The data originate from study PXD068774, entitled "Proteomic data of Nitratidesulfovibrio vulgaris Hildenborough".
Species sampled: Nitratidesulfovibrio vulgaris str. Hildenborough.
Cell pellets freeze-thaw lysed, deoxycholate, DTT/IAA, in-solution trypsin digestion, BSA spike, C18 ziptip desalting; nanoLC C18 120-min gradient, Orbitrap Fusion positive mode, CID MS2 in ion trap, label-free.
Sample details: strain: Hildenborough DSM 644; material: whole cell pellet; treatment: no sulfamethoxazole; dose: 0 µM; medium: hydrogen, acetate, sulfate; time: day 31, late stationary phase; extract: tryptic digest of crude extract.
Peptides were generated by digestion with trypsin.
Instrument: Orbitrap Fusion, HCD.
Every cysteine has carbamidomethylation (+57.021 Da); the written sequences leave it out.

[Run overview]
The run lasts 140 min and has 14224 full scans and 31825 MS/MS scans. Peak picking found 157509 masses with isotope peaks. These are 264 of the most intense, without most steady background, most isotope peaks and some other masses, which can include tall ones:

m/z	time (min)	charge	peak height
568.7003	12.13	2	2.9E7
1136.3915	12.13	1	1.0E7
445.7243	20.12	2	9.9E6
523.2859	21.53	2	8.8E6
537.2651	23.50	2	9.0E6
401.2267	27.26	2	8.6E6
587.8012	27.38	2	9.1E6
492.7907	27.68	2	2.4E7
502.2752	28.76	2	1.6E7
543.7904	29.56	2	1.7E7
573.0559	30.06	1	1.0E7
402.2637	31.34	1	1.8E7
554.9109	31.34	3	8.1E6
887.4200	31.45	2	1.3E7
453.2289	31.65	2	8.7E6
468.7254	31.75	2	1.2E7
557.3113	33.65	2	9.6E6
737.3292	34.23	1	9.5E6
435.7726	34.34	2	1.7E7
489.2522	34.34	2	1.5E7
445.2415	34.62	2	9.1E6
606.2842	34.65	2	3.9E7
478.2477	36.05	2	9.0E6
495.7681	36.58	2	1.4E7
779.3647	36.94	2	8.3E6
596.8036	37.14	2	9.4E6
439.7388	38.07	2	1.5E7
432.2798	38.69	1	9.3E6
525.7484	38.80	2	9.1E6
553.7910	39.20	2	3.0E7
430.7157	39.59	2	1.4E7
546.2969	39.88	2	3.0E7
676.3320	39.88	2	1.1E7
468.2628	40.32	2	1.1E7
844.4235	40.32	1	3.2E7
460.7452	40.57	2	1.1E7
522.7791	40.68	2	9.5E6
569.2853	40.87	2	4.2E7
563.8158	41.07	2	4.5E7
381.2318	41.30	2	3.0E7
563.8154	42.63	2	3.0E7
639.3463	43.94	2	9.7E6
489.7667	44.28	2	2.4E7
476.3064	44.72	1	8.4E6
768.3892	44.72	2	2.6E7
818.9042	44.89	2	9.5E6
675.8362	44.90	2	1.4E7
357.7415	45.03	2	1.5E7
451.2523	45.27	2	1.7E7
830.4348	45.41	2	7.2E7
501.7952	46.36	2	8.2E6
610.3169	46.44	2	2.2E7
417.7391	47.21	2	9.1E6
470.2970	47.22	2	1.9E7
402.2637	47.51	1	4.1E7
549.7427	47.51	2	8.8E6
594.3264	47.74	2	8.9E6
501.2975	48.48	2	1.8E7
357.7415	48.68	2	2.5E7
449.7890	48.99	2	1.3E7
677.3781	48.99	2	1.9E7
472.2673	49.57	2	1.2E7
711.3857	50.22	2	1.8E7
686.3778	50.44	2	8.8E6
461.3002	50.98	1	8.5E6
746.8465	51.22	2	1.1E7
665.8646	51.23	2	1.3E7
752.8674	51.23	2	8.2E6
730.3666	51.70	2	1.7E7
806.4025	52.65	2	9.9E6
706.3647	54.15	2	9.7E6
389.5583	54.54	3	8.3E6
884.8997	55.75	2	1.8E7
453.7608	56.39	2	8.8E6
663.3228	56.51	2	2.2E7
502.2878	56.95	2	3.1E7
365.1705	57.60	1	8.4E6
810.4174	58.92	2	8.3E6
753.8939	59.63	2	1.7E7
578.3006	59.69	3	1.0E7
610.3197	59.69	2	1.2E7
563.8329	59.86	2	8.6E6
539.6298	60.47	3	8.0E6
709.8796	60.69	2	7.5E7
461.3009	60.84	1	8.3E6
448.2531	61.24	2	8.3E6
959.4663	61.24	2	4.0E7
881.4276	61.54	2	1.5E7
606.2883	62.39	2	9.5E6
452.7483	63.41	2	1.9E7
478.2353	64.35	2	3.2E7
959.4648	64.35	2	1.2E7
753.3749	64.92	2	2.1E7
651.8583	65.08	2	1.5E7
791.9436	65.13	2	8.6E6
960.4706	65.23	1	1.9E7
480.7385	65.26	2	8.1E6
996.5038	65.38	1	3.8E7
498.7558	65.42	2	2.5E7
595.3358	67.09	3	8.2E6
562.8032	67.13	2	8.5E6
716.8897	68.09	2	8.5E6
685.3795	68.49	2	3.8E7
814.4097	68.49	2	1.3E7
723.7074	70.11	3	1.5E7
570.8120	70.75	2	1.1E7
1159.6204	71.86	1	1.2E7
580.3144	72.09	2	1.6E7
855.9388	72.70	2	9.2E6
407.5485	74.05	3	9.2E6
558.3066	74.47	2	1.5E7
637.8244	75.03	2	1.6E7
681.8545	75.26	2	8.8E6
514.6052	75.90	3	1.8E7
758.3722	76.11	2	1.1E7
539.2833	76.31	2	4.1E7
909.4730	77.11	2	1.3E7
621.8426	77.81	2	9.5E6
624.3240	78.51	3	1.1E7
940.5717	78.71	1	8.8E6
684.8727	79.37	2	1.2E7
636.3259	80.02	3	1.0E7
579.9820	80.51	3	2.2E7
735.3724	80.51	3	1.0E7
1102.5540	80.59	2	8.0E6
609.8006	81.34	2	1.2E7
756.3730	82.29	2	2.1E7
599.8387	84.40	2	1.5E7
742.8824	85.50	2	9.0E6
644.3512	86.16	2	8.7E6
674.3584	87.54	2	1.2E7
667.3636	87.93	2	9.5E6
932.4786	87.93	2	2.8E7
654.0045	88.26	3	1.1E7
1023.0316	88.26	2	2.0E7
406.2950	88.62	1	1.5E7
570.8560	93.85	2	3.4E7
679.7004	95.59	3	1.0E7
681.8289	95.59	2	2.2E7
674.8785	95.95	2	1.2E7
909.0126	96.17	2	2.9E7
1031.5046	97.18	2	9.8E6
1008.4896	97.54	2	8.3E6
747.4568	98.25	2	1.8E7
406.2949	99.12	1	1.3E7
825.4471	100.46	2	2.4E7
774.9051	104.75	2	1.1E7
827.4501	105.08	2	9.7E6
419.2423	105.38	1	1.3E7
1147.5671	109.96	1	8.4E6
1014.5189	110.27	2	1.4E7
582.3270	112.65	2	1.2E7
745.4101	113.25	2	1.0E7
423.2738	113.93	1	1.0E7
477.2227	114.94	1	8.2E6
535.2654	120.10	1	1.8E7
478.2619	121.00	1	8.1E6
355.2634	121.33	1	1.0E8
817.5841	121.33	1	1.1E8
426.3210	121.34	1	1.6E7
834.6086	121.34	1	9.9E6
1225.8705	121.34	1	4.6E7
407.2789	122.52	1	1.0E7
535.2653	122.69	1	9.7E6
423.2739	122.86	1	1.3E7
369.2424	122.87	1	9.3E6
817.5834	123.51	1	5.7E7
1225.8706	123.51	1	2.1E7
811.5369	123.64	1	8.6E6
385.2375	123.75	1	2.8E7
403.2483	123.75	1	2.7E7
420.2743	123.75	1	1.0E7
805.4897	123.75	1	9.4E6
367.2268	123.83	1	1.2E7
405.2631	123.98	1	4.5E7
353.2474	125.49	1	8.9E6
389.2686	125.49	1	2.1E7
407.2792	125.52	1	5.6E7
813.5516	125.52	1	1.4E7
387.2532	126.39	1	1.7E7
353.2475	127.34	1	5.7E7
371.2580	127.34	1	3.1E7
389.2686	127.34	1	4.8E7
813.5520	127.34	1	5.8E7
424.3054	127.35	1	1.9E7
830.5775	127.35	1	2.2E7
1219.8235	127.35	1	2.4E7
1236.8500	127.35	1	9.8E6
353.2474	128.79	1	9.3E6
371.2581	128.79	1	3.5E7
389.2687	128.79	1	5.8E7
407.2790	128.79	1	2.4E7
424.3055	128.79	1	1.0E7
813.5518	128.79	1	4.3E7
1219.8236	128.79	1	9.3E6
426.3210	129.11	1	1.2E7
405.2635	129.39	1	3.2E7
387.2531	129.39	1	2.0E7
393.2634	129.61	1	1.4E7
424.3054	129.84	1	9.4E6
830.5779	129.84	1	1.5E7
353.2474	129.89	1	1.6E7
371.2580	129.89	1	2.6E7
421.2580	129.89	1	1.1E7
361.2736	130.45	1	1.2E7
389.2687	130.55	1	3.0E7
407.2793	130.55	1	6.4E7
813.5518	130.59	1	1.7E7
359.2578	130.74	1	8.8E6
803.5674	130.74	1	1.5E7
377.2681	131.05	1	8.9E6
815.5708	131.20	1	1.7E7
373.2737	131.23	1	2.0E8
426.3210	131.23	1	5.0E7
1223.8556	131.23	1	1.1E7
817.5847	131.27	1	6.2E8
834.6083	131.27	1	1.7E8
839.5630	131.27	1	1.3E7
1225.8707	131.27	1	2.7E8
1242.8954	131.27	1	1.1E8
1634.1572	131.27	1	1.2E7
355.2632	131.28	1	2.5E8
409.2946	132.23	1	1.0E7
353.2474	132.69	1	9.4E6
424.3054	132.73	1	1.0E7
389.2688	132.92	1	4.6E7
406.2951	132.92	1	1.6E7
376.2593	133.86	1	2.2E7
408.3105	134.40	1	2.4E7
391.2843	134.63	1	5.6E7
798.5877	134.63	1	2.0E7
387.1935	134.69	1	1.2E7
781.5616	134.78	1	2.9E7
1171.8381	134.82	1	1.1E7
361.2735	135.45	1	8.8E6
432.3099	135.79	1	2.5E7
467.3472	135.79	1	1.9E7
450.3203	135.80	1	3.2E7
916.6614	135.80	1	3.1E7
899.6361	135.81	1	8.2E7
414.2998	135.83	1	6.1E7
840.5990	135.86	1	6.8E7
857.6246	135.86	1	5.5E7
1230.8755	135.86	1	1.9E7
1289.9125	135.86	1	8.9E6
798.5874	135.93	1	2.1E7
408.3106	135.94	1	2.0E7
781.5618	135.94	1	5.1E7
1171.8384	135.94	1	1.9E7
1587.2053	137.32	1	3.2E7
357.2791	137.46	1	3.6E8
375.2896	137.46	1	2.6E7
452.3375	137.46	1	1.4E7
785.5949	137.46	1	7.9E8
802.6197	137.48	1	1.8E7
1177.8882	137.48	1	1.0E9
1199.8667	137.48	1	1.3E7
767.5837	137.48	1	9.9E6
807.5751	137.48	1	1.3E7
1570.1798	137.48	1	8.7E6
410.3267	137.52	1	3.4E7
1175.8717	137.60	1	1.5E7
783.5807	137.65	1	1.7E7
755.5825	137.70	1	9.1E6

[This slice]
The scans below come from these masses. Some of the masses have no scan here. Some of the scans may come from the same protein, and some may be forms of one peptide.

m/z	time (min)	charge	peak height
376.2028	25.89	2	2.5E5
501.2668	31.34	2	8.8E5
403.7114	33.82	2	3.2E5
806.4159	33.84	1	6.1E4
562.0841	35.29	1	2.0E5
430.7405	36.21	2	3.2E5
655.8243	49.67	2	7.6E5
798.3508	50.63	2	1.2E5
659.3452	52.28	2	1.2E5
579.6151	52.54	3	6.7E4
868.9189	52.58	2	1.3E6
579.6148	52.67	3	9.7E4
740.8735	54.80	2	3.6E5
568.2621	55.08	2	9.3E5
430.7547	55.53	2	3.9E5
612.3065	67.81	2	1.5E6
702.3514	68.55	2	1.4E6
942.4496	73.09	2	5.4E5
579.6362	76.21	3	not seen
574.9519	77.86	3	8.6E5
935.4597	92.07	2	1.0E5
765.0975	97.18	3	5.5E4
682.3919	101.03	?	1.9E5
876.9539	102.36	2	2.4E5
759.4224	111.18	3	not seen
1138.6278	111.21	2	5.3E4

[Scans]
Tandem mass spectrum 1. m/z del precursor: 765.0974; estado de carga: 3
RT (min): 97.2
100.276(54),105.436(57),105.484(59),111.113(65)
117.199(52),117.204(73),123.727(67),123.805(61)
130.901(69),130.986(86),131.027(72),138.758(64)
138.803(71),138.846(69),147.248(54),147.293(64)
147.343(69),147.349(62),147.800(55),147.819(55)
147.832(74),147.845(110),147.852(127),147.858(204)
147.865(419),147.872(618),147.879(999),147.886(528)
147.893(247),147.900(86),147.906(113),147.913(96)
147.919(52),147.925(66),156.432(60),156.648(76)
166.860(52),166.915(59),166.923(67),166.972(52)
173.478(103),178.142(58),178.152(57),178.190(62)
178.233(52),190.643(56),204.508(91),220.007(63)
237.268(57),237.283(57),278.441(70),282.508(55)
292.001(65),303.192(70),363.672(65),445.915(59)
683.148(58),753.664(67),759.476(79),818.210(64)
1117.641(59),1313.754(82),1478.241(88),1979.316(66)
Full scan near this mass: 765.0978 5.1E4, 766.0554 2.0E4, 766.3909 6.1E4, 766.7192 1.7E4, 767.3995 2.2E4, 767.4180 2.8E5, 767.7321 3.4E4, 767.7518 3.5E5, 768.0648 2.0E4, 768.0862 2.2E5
Identified fragments:
mz,ion
759.48,y7
1117.64,y11
1313.75,y13
Proposed sequence: QAVADIPATLPVDSGVGIVLTTR, 0.60; something else, 0.40

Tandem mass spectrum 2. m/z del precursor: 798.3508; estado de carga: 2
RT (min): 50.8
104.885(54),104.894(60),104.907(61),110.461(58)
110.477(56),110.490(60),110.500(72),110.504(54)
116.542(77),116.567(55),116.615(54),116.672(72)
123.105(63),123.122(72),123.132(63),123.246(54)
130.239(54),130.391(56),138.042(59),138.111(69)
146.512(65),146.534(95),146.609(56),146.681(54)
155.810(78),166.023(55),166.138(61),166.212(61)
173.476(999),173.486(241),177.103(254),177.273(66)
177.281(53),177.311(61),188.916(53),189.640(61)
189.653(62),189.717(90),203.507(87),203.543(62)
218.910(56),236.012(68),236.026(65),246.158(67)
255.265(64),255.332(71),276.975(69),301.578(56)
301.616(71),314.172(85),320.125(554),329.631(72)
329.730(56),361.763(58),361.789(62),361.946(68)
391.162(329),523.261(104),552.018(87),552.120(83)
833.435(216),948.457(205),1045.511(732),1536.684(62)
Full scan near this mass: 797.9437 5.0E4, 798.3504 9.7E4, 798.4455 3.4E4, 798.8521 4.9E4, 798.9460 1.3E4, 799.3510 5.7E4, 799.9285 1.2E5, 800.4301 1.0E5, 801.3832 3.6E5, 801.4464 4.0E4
Identified fragments: none made
Proposed sequence: unidentified

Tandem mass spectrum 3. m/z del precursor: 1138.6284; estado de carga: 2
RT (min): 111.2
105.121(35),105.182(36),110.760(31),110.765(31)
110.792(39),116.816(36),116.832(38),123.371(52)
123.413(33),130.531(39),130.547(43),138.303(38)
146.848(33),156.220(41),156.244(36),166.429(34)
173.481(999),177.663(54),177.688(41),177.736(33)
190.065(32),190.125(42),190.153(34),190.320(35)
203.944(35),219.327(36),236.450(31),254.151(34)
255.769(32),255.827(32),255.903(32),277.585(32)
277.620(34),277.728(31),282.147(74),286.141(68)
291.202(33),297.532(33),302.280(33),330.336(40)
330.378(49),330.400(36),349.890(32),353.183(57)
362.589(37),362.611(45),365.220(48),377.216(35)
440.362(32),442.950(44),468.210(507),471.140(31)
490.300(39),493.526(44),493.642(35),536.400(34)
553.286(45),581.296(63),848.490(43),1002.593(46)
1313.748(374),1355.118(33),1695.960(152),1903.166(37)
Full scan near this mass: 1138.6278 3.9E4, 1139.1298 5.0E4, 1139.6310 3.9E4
Identified fragments:
mz,ion
377.22,y3
490.30,y4
1002.59,y10
1313.75,y13
1695.96,y17
848.49,y17++
282.15,b3
353.18,b4
468.21,b5
581.30,b6
254.15,a3
286.14,int(VAD)
Proposed sequence: (pyro)-QAVADIPATLPVDSGVGIVLTTR, 0.90

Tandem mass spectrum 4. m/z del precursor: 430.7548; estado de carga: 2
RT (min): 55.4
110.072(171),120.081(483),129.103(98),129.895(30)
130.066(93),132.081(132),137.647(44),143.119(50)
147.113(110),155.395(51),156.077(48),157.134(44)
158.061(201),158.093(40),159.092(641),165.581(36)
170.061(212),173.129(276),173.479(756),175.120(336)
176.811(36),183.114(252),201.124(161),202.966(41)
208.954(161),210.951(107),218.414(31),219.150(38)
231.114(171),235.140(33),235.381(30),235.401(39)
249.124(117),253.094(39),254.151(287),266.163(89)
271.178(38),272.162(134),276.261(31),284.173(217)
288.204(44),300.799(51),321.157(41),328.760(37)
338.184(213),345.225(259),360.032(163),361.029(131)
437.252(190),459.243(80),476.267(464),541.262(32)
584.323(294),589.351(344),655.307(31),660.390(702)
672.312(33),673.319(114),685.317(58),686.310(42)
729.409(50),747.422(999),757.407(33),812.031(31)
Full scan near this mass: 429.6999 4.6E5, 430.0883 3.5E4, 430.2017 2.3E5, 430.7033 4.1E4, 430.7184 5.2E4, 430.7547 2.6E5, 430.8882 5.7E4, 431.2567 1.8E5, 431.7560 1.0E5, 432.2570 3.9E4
Identified fragments:
mz,ion
175.12,y1
288.20,y2
345.23,y3
476.27,y4
589.35,y5
660.39,y6
747.42,y7
201.12,b2
272.16,b3
158.09,y1-NH3
271.18,y2-NH3
459.24,y4-NH3
729.41,y7-H2O
183.11,b2-H2O
254.15,b3-H2O
173.13,a2
Proposed sequence: LSALMGIR, 0.99

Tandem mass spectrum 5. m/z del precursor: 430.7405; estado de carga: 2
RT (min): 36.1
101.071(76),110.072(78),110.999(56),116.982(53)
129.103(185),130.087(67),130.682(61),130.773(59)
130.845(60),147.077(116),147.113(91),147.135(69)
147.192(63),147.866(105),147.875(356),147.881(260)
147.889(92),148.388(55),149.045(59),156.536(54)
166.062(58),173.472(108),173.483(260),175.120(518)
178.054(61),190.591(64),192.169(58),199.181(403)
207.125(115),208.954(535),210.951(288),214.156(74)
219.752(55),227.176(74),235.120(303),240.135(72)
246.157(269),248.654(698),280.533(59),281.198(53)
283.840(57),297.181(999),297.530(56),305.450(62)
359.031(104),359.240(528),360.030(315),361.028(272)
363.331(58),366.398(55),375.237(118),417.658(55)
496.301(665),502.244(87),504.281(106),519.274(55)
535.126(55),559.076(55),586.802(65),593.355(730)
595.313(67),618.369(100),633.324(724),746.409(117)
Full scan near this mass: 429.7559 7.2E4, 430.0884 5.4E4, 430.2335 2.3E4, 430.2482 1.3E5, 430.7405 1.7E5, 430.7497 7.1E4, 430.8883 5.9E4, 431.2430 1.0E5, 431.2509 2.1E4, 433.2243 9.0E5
Identified fragments:
mz,ion
175.12,y1
246.16,y2
359.24,y3
496.30,y4
248.65,y4++
593.36,y5
297.18,y5++
502.24,b5
240.14,a3
101.07,immonium Q
110.07,immonium H
Proposed sequence: (pyro)-QGVPHIAR, 0.99

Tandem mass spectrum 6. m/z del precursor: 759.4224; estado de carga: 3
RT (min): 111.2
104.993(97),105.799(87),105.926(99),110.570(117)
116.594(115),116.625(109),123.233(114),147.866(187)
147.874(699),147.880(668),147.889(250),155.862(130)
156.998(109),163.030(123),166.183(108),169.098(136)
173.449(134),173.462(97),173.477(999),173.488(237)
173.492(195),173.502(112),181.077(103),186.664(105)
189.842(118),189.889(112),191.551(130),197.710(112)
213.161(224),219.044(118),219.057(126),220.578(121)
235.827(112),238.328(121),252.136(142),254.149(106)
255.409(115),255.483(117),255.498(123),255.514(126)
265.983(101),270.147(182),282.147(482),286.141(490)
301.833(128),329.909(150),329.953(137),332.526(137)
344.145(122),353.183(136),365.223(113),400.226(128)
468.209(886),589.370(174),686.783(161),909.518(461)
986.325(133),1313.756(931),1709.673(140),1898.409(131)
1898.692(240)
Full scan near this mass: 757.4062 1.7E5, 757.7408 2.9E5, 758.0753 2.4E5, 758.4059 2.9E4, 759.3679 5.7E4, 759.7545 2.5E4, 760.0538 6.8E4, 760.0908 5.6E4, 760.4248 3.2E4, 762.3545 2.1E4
Same neutral mass as scan 3, in a different charge state and at about the same time. Shared peaks include that scan's b3, b4, b5 and y13.
Identified fragments:
mz,ion
589.37,y5
1313.76,y13
282.15,b3
353.18,b4
468.21,b5
254.15,a3
252.14,int(PAT-H2O)
270.15,int(PAT)
286.14,int(VAD)
Proposed sequence: (pyro)-QAVADIPATLPVDSGVGIVLTTR, 0.60; something else, 0.40

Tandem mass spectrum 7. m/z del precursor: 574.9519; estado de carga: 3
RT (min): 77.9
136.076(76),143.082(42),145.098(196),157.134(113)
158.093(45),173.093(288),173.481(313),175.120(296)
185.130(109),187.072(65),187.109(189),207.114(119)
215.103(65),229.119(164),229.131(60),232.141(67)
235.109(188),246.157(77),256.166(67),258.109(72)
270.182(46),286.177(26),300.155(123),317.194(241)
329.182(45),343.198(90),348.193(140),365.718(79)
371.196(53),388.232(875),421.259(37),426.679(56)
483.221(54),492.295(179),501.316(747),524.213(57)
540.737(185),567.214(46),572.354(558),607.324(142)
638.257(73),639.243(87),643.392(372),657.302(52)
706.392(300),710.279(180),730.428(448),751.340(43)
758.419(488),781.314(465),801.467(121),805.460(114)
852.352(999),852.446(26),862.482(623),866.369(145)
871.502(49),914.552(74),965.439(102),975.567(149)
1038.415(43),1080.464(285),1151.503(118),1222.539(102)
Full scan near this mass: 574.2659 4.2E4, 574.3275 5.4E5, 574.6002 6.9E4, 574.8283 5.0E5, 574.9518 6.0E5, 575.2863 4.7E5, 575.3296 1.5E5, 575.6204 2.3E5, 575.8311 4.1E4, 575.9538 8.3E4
Identified fragments:
mz,ion
175.12,y1
246.16,y2
317.19,y3
388.23,y4
501.32,y5
572.35,y6
643.39,y7
758.42,y8
871.50,y9
215.10,b2
524.21,b5
639.24,b6
710.28,b7
781.31,b8
852.35,b9
426.68,b9++
965.44,b10
483.22,b10++
1080.46,b11
540.74,b11++
1151.50,b12
1222.54,b13
158.09,y1-NH3
229.13,y2-NH3
371.20,y8-NH3++
187.11,a2
143.08,int(AA)
157.13,int(AL-CO)
185.13,int(AL)
187.07,int(DA)
229.12,int(LD)
256.17,int(AAL)
258.11,int(DAA)
300.16,int(ALD)
Proposed sequence: DVDGHDAAALDAALAAAR, 0.99

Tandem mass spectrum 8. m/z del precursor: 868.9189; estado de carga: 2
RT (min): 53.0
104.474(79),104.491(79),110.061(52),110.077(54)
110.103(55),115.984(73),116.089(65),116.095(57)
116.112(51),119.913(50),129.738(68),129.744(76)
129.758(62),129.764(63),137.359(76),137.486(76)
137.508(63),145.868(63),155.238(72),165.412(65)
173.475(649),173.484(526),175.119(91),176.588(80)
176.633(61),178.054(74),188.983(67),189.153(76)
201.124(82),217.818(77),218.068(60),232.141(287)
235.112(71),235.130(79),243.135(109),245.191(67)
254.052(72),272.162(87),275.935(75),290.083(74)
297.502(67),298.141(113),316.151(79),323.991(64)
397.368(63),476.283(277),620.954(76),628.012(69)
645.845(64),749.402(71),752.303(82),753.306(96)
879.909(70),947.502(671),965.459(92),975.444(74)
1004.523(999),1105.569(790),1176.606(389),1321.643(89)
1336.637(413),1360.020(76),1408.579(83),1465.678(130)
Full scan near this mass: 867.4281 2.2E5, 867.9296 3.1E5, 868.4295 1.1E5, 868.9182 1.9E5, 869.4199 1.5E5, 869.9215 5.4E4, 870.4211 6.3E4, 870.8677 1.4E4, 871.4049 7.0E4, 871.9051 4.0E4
Identified fragments:
mz,ion
175.12,y1
476.28,y4
749.40,y6
947.50,y8
1004.52,y9
1105.57,y10
1176.61,y11
1336.64,y12
1465.68,y13
272.16,b3
201.12,int(IS)
243.14,int(IE)
290.08,int(EC)
Proposed sequence: SAIECATGPTCISLTR, 0.99

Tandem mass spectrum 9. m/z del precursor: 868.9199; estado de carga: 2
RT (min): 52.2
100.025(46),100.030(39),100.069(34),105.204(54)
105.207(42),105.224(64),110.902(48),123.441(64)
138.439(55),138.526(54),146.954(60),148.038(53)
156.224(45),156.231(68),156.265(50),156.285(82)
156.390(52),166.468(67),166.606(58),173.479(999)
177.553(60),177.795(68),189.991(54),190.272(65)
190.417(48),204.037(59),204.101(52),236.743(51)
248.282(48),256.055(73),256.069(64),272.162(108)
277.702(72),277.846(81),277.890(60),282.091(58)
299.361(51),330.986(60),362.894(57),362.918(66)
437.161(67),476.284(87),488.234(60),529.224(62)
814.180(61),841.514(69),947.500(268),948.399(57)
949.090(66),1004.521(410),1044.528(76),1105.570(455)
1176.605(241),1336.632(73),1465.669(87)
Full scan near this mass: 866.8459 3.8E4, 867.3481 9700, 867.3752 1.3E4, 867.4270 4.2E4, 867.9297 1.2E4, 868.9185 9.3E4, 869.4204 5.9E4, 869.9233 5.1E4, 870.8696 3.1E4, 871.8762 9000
The same precursor as scan 8. Shared peaks include that scan's b3, y4, y8, y9, y10, y11, y12 and y13.
Identified fragments:
mz,ion
476.28,y4
947.50,y8
1004.52,y9
1105.57,y10
1176.61,y11
1336.63,y12
1465.67,y13
272.16,b3
Proposed sequence: SAIECATGPTCISLTR, 0.90

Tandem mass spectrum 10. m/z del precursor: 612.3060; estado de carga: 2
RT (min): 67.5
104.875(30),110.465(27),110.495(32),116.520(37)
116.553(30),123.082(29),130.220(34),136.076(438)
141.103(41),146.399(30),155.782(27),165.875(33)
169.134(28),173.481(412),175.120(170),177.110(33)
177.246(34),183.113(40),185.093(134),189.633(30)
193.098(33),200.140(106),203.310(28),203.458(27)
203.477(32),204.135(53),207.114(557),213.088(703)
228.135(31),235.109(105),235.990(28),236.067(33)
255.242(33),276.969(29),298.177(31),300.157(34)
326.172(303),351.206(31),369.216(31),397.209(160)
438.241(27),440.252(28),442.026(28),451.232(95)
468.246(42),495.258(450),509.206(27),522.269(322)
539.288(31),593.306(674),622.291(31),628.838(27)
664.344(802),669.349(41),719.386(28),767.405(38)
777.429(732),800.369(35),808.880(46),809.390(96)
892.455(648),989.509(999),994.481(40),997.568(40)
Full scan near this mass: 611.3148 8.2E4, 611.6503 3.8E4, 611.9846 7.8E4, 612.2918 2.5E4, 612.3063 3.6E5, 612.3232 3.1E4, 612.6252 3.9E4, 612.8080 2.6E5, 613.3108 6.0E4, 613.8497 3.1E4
Identified fragments:
mz,ion
175.12,y1
451.23,y3
522.27,y4
593.31,y5
664.34,y6
777.43,y7
892.46,y8
989.51,y9
495.26,y9++
235.11,b2
207.11,a2
185.09,int(PD-CO)
213.09,int(PD)
300.16,int(DLA)
326.17,int(PDL)
397.21,int(PDLA)
468.25,int(PDLAA)
539.29,int(PDLAAA)
136.08,immonium Y
Proposed sequence: AYPDLAAAFER, 0.99

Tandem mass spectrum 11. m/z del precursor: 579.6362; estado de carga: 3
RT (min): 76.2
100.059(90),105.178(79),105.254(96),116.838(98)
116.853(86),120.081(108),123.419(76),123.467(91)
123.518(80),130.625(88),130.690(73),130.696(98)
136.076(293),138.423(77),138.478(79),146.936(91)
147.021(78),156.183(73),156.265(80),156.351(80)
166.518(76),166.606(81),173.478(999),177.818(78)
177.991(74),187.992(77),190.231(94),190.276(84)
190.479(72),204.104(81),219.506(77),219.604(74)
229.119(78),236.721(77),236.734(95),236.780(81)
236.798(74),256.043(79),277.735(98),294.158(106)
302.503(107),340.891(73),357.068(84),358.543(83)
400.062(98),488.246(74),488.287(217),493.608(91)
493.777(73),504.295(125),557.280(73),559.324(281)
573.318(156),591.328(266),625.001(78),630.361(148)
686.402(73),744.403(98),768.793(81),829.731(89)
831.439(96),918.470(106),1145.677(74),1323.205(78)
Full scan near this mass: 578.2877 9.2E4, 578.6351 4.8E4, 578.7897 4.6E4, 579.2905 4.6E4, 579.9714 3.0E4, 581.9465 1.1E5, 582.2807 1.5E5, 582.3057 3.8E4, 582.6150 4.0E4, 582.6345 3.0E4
Identified fragments:
mz,ion
488.29,y4
559.32,y5
630.36,y6
744.40,y7
831.44,y8
918.47,y9
294.16,b3
504.30,b5
591.33,b6
573.32,b6-H2O
686.40,b7-H2O
488.25,b10-H2O++
Proposed sequence: HGVPLSIDSSNAAAIER, 0.99

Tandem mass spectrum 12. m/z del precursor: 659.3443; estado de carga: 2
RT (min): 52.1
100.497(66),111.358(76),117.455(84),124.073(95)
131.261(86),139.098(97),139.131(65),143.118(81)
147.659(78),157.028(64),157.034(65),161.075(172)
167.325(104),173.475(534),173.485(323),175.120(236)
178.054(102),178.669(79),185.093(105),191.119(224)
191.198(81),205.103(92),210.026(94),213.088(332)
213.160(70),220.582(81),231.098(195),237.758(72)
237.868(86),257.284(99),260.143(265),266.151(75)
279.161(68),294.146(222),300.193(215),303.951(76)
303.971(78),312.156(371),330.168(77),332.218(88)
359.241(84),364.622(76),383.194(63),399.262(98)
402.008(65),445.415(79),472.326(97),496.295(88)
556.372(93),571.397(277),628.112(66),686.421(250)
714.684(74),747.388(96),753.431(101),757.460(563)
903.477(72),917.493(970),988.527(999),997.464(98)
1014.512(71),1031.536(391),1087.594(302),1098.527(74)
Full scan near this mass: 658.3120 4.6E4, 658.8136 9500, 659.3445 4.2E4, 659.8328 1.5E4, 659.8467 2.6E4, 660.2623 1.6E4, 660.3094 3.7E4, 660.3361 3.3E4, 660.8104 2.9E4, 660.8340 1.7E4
Identified fragments:
mz,ion
175.12,y1
359.24,y3
472.33,y4
571.40,y5
686.42,y6
757.46,y7
917.49,y8
988.53,y9
1087.59,y10
231.10,b2
330.17,b3
213.09,b2-H2O
312.16,b3-H2O
383.19,b4-H2O
213.16,int(VL)
Proposed sequence: ETVACADVLLAR, 0.99

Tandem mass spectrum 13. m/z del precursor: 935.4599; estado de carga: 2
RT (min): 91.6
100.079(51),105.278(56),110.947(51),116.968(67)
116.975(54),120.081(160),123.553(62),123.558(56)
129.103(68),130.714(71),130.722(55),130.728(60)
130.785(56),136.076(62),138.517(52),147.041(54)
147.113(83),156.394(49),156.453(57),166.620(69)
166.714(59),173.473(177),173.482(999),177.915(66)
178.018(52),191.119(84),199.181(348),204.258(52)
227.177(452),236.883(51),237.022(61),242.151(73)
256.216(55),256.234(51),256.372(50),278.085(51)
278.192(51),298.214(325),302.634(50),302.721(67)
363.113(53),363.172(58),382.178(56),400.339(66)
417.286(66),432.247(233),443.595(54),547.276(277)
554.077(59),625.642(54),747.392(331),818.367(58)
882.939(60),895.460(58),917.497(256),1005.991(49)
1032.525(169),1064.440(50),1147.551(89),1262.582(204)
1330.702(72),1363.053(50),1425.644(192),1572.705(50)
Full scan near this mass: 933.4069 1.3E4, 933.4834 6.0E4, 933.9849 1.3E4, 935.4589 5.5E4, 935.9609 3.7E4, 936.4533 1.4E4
Identified fragments:
mz,ion
147.11,y1
432.25,y4
547.28,y5
747.39,y7
917.50,y9
1032.53,y10
1147.55,y11
1262.58,y12
1425.64,y13
1572.71,y14
227.18,b2
298.21,b3
129.10,y1-H2O
199.18,a2
382.18,int(AFY)
120.08,immonium F
136.08,immonium Y
Proposed sequence: LIAFYDDN(deam)GISIDGEVK, 0.99

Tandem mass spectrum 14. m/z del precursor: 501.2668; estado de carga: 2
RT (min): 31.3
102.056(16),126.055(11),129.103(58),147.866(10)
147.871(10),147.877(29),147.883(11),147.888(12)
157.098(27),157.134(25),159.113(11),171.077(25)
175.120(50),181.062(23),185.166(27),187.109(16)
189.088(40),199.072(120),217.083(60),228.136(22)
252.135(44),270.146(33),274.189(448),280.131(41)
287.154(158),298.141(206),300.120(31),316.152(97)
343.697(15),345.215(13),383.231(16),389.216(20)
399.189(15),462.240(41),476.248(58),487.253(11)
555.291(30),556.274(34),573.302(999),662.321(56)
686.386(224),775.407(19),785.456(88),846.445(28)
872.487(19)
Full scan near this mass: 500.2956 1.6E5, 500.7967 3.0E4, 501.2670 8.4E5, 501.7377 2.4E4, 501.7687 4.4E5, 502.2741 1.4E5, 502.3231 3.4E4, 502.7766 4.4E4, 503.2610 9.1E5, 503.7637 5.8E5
Identified fragments:
mz,ion
175.12,y1
274.19,y2
389.22,y3
476.25,y4
573.30,y5
287.15,y5++
686.39,y6
343.70,y6++
785.46,y7
872.49,y8
217.08,b2
316.15,b3
555.29,y5-H2O
556.27,y5-NH3
199.07,b2-H2O
298.14,b3-H2O
102.06,a1
189.09,a2
159.11,int(SV-CO)
187.11,int(SV)
300.12,int(PSD)
399.19,int(PSDV)
Proposed sequence: ESVLPSDVR, 0.99

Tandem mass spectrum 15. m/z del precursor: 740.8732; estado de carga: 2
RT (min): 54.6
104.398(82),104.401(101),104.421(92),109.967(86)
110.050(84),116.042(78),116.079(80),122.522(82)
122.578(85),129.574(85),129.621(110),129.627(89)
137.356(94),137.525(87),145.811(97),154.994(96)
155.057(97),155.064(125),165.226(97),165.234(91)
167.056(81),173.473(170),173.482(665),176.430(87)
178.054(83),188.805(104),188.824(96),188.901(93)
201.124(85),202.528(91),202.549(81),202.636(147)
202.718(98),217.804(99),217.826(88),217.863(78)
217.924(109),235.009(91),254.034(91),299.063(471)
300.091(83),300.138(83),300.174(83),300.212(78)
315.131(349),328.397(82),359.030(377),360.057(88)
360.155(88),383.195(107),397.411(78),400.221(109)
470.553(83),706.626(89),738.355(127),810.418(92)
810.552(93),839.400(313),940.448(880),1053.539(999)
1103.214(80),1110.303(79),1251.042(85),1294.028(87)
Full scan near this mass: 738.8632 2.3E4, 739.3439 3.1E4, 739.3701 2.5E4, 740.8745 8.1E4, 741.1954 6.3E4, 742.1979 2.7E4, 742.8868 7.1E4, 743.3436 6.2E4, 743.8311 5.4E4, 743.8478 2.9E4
Identified fragments:
mz,ion
738.36,y7
839.40,y8
940.45,y9
1053.54,y10
315.13,b4
Proposed sequence: AGADILTTNTFGGSR, 0.90

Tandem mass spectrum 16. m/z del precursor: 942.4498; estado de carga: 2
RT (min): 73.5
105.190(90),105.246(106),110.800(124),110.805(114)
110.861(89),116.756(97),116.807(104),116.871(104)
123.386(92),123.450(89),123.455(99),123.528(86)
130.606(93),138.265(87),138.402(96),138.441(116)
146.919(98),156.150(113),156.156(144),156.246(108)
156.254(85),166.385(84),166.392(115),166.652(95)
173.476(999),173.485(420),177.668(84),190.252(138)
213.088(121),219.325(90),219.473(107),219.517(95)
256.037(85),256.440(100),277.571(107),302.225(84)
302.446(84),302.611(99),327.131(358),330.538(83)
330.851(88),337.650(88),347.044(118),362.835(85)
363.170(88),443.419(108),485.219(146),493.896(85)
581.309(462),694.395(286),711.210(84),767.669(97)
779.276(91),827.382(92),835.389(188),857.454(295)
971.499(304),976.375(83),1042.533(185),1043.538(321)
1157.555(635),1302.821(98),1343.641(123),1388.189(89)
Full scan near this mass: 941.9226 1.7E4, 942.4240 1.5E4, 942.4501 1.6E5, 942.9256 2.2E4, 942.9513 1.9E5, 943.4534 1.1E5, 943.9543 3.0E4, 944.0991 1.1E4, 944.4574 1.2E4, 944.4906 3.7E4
Identified fragments:
mz,ion
581.31,y5
694.40,y6
857.45,y7
971.50,y8
1042.53,y9
1157.56,y10
1343.64,y11
835.39,y14++
327.13,int(PDN)
Proposed sequence: LTPDNWDANYISYGVR, 0.99

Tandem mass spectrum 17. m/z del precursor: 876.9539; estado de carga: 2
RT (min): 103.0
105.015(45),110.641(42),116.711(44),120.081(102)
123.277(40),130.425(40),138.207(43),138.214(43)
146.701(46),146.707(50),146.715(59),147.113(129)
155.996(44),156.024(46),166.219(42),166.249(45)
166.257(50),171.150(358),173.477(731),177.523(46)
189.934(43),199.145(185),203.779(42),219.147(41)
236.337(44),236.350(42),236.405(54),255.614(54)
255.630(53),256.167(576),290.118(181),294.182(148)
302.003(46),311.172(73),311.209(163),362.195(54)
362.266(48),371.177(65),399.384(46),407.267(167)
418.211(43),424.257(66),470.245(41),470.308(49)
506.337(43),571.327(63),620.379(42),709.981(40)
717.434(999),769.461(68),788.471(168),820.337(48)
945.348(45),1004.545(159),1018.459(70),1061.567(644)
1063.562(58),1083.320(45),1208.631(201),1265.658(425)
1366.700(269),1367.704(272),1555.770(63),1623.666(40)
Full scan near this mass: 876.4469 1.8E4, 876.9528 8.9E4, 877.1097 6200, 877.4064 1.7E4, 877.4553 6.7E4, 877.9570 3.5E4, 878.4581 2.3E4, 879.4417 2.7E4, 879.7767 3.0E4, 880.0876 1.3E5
Identified fragments:
mz,ion
147.11,y1
294.18,y2
407.27,y3
506.34,y4
620.38,y6
717.43,y7
788.47,y8
1004.55,y10
1061.57,y11
1208.63,y12
1265.66,y13
1366.70,y14
199.15,b2
256.17,b3
470.25,b5-H2O
171.15,a2
290.12,int(GMT)
311.17,int(PGGV)
424.26,int(PGGVL)
571.33,int(PGGVLF)
120.08,immonium F
1367.70,y14 isotope
Proposed sequence: VVGMTGFGESAPGGVLFK, 0.99

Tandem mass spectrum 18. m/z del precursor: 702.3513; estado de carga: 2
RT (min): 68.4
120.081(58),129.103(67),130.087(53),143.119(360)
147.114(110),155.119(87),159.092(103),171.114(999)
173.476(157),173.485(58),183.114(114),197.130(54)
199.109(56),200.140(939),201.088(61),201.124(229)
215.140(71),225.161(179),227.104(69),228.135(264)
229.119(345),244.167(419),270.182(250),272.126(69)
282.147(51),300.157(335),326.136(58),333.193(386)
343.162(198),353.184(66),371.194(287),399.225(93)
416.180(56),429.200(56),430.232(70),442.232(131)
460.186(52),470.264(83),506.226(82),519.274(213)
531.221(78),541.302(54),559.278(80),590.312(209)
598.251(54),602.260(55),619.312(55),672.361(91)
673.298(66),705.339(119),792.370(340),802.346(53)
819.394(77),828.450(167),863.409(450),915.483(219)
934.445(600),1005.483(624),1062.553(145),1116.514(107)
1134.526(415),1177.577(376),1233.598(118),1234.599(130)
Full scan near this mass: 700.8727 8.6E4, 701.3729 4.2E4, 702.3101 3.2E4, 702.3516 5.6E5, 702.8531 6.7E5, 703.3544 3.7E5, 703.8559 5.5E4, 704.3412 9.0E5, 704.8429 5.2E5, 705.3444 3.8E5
Identified fragments:
mz,ion
147.11,y1
333.19,y2
519.27,y3
590.31,y4
705.34,y5
792.37,y6
863.41,y7
934.45,y8
1005.48,y9
1134.53,y10
1233.60,y11
171.11,b2
270.18,b3
399.23,b4
470.26,b5
541.30,b6
129.10,y1-H2O
130.09,y1-NH3
1116.51,y10-H2O
143.12,a2
201.09,int(EA)
201.12,int(VE-CO)
229.12,int(VE)
272.13,int(EAA)
282.15,int(AVE-H2O)
300.16,int(AVE)
371.19,int(AVEA)
460.19,int(SDAW)
159.09,immonium W
1234.60,y11 isotope
Proposed sequence: VAVEAAASDAWWK, 0.99
Probably mixed in: NIDFSGVLEADPK, 2+, precursor 702.85. Ions: b2 228.14, y2 244.17, b3 343.16, y4 430.23, y5 559.28, y6 672.36, y8 828.45, y9 915.48, y10 1062.55, y11 1177.58

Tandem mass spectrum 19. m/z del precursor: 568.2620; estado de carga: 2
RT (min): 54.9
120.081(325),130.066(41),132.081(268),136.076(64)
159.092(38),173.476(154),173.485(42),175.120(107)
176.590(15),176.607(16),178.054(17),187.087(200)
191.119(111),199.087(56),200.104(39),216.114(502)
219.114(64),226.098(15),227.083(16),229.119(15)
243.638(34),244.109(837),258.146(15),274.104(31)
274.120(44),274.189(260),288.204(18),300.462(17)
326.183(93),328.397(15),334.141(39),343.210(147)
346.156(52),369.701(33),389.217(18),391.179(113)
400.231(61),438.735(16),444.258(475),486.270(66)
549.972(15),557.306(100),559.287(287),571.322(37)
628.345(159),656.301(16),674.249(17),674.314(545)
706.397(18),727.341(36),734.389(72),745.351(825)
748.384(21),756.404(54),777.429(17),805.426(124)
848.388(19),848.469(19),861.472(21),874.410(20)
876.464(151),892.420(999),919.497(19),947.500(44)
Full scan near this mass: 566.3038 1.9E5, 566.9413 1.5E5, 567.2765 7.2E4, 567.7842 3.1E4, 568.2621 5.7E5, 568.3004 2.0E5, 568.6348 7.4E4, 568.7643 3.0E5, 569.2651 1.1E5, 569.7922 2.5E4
Identified fragments:
mz,ion
175.12,y1
343.21,y3
444.26,y4
559.29,y5
674.31,y6
745.35,y7
892.42,y8
244.11,b2
391.18,b3
326.18,y3-NH3
656.30,y6-H2O
727.34,y7-H2O
874.41,y8-H2O
226.10,b2-H2O
216.11,a2
191.12,int(FA-CO)
219.11,int(FA)
334.14,int(FAD)
120.08,immonium F
159.09,immonium W
Proposed sequence: GWFADDTPAR, 0.99
Probably mixed in: LRTEAYAAAQAAPDVR, 3+, precursor 568.30. Ions: y2 274.19, y3 389.22, y4 486.27, y5 557.31, b5 571.32, y6 628.35, b6 734.39, y7 756.40, b7 805.43, b8 876.46, b9 947.50

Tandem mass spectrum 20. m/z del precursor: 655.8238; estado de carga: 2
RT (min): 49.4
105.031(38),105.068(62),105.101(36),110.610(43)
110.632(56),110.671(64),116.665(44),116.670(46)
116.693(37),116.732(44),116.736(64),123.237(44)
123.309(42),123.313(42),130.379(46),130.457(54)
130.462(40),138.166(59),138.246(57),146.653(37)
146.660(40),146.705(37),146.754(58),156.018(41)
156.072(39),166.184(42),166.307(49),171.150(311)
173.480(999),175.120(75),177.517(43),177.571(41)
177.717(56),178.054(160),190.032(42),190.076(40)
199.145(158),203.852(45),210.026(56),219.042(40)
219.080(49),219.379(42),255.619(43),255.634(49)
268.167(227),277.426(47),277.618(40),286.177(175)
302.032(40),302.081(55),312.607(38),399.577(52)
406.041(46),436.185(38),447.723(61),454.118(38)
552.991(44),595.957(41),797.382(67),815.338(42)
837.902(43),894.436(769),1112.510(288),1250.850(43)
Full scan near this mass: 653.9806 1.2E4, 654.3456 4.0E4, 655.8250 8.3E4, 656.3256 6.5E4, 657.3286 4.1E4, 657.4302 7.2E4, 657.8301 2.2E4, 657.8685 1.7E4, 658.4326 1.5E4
Identified fragments:
mz,ion
175.12,y1
797.38,y7
894.44,y8
447.72,y8++
1112.51,y10
199.15,b2
286.18,b3
268.17,b3-H2O
171.15,a2
Proposed sequence: VVSMPSSSVFDR, 0.90

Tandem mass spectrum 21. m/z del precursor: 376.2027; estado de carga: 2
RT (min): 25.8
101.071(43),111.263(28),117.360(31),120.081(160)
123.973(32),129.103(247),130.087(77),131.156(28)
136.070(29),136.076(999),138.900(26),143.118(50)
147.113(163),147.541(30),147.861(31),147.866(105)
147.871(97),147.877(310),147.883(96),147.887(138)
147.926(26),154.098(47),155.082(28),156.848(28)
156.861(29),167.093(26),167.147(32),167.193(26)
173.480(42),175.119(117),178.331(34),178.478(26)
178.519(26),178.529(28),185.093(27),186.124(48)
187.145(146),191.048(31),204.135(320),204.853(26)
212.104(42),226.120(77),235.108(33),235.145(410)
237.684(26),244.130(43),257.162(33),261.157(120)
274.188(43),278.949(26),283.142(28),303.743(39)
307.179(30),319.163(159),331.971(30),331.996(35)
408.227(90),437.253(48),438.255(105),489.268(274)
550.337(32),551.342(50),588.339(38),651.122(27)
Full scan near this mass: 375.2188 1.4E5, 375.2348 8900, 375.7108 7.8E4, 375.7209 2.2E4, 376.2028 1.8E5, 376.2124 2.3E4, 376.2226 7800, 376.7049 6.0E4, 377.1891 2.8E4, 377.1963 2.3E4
Identified fragments:
mz,ion
147.11,y1
204.14,y2
319.16,y3
489.27,y5
588.34,y6
129.10,y1-H2O
130.09,y1-NH3
186.12,y2-H2O
235.15,a2
136.08,immonium Y
Proposed sequence: YVGLDGK, 0.99

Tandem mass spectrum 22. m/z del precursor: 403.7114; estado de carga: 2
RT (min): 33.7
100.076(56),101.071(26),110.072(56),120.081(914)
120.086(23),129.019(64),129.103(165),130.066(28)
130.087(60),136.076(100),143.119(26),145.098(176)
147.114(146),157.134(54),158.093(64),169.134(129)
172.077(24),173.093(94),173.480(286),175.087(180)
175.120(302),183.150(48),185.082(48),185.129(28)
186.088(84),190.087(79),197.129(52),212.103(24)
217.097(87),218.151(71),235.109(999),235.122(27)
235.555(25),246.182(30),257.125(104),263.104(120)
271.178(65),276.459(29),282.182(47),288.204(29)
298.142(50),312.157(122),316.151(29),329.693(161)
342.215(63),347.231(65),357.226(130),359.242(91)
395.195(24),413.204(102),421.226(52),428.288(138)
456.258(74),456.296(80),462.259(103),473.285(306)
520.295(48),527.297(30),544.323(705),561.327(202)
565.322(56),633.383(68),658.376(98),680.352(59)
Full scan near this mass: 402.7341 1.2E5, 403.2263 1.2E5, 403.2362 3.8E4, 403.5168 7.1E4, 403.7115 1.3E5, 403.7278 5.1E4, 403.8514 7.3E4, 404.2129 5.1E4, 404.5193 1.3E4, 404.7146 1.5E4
Identified fragments:
mz,ion
175.12,y1
288.20,y2
359.24,y3
473.29,y4
544.32,y5
263.10,b2
158.09,y1-NH3
271.18,y2-NH3
342.22,y3-NH3
456.26,y4-NH3
527.30,y5-NH3
235.11,a2
157.13,int(AI-CO)
185.13,int(AI)
186.09,int(AN)
257.13,int(ANA)
120.08,immonium F
Proposed sequence: DFANAIR, 0.99

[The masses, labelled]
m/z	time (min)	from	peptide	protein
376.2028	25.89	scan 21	YVGLDGK	tkt
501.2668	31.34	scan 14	ESVLPSDVR	tkt
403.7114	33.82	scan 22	DFANAIR	tkt
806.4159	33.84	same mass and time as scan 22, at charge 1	DFANAIR	tkt
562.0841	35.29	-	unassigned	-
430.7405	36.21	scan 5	(pyro)-QGVPHIAR	tkt
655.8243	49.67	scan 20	VVSMPSSSVFDR	tkt
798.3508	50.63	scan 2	unassigned	-
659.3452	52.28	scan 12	ETVACADVLLAR	Methionine synthase (Q72BP9)
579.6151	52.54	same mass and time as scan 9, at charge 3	SAIECATGPTCISLTR	tkt
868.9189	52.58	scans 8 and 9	SAIECATGPTCISLTR	tkt
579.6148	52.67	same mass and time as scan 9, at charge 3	SAIECATGPTCISLTR	tkt
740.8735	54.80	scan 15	AGADILTTNTFGGSR	Methionine synthase (Q72BP9)
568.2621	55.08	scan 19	GWFADDTPAR	tkt
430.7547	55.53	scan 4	LSALMGIR	tkt
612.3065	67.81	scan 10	AYPDLAAAFER	tkt
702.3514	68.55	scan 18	VAVEAAASDAWWK	tkt
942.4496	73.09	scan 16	LTPDNWDANYISYGVR	tkt
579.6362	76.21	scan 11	HGVPLSIDSSNAAAIER	Methionine synthase (Q72BP9)
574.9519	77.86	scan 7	DVDGHDAAALDAALAAAR	tkt
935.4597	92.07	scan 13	LIAFYDDN(deam)GISIDGEVK	tkt
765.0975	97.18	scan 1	QAVADIPATLPVDSGVGIVLTTR (uncertain)	Methionine synthase (Q72BP9), if the peptide is right
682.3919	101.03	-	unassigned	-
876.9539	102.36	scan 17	VVGMTGFGESAPGGVLFK	tkt
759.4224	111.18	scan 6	(pyro)-QAVADIPATLPVDSGVGIVLTTR (uncertain)	Methionine synthase (Q72BP9), if the peptide is right
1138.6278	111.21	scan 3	(pyro)-QAVADIPATLPVDSGVGIVLTTR	Methionine synthase (Q72BP9)

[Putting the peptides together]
- Scans 3, 11, 12 and 15: 4 peptides of Methionine synthase (DVU_1585, Q72BP9). These scans cover residues 56-70, 284-306, 386-402 and 552-563 of its 804 residues. Scans 1 and 6 may belong here too.
- Scans 4, 5, 7, 8, 9, 10, 13, 14, 16, 17, 18, 19, 20, 21 and 22: 14 peptides of Transketolase (tkt, Q728S3). These scans cover residues 6-12, 178-204, 215-232, 317-327, 396-411, 448-455, 506-529, 581-592, 599-607 and 610-647 of its 664 residues.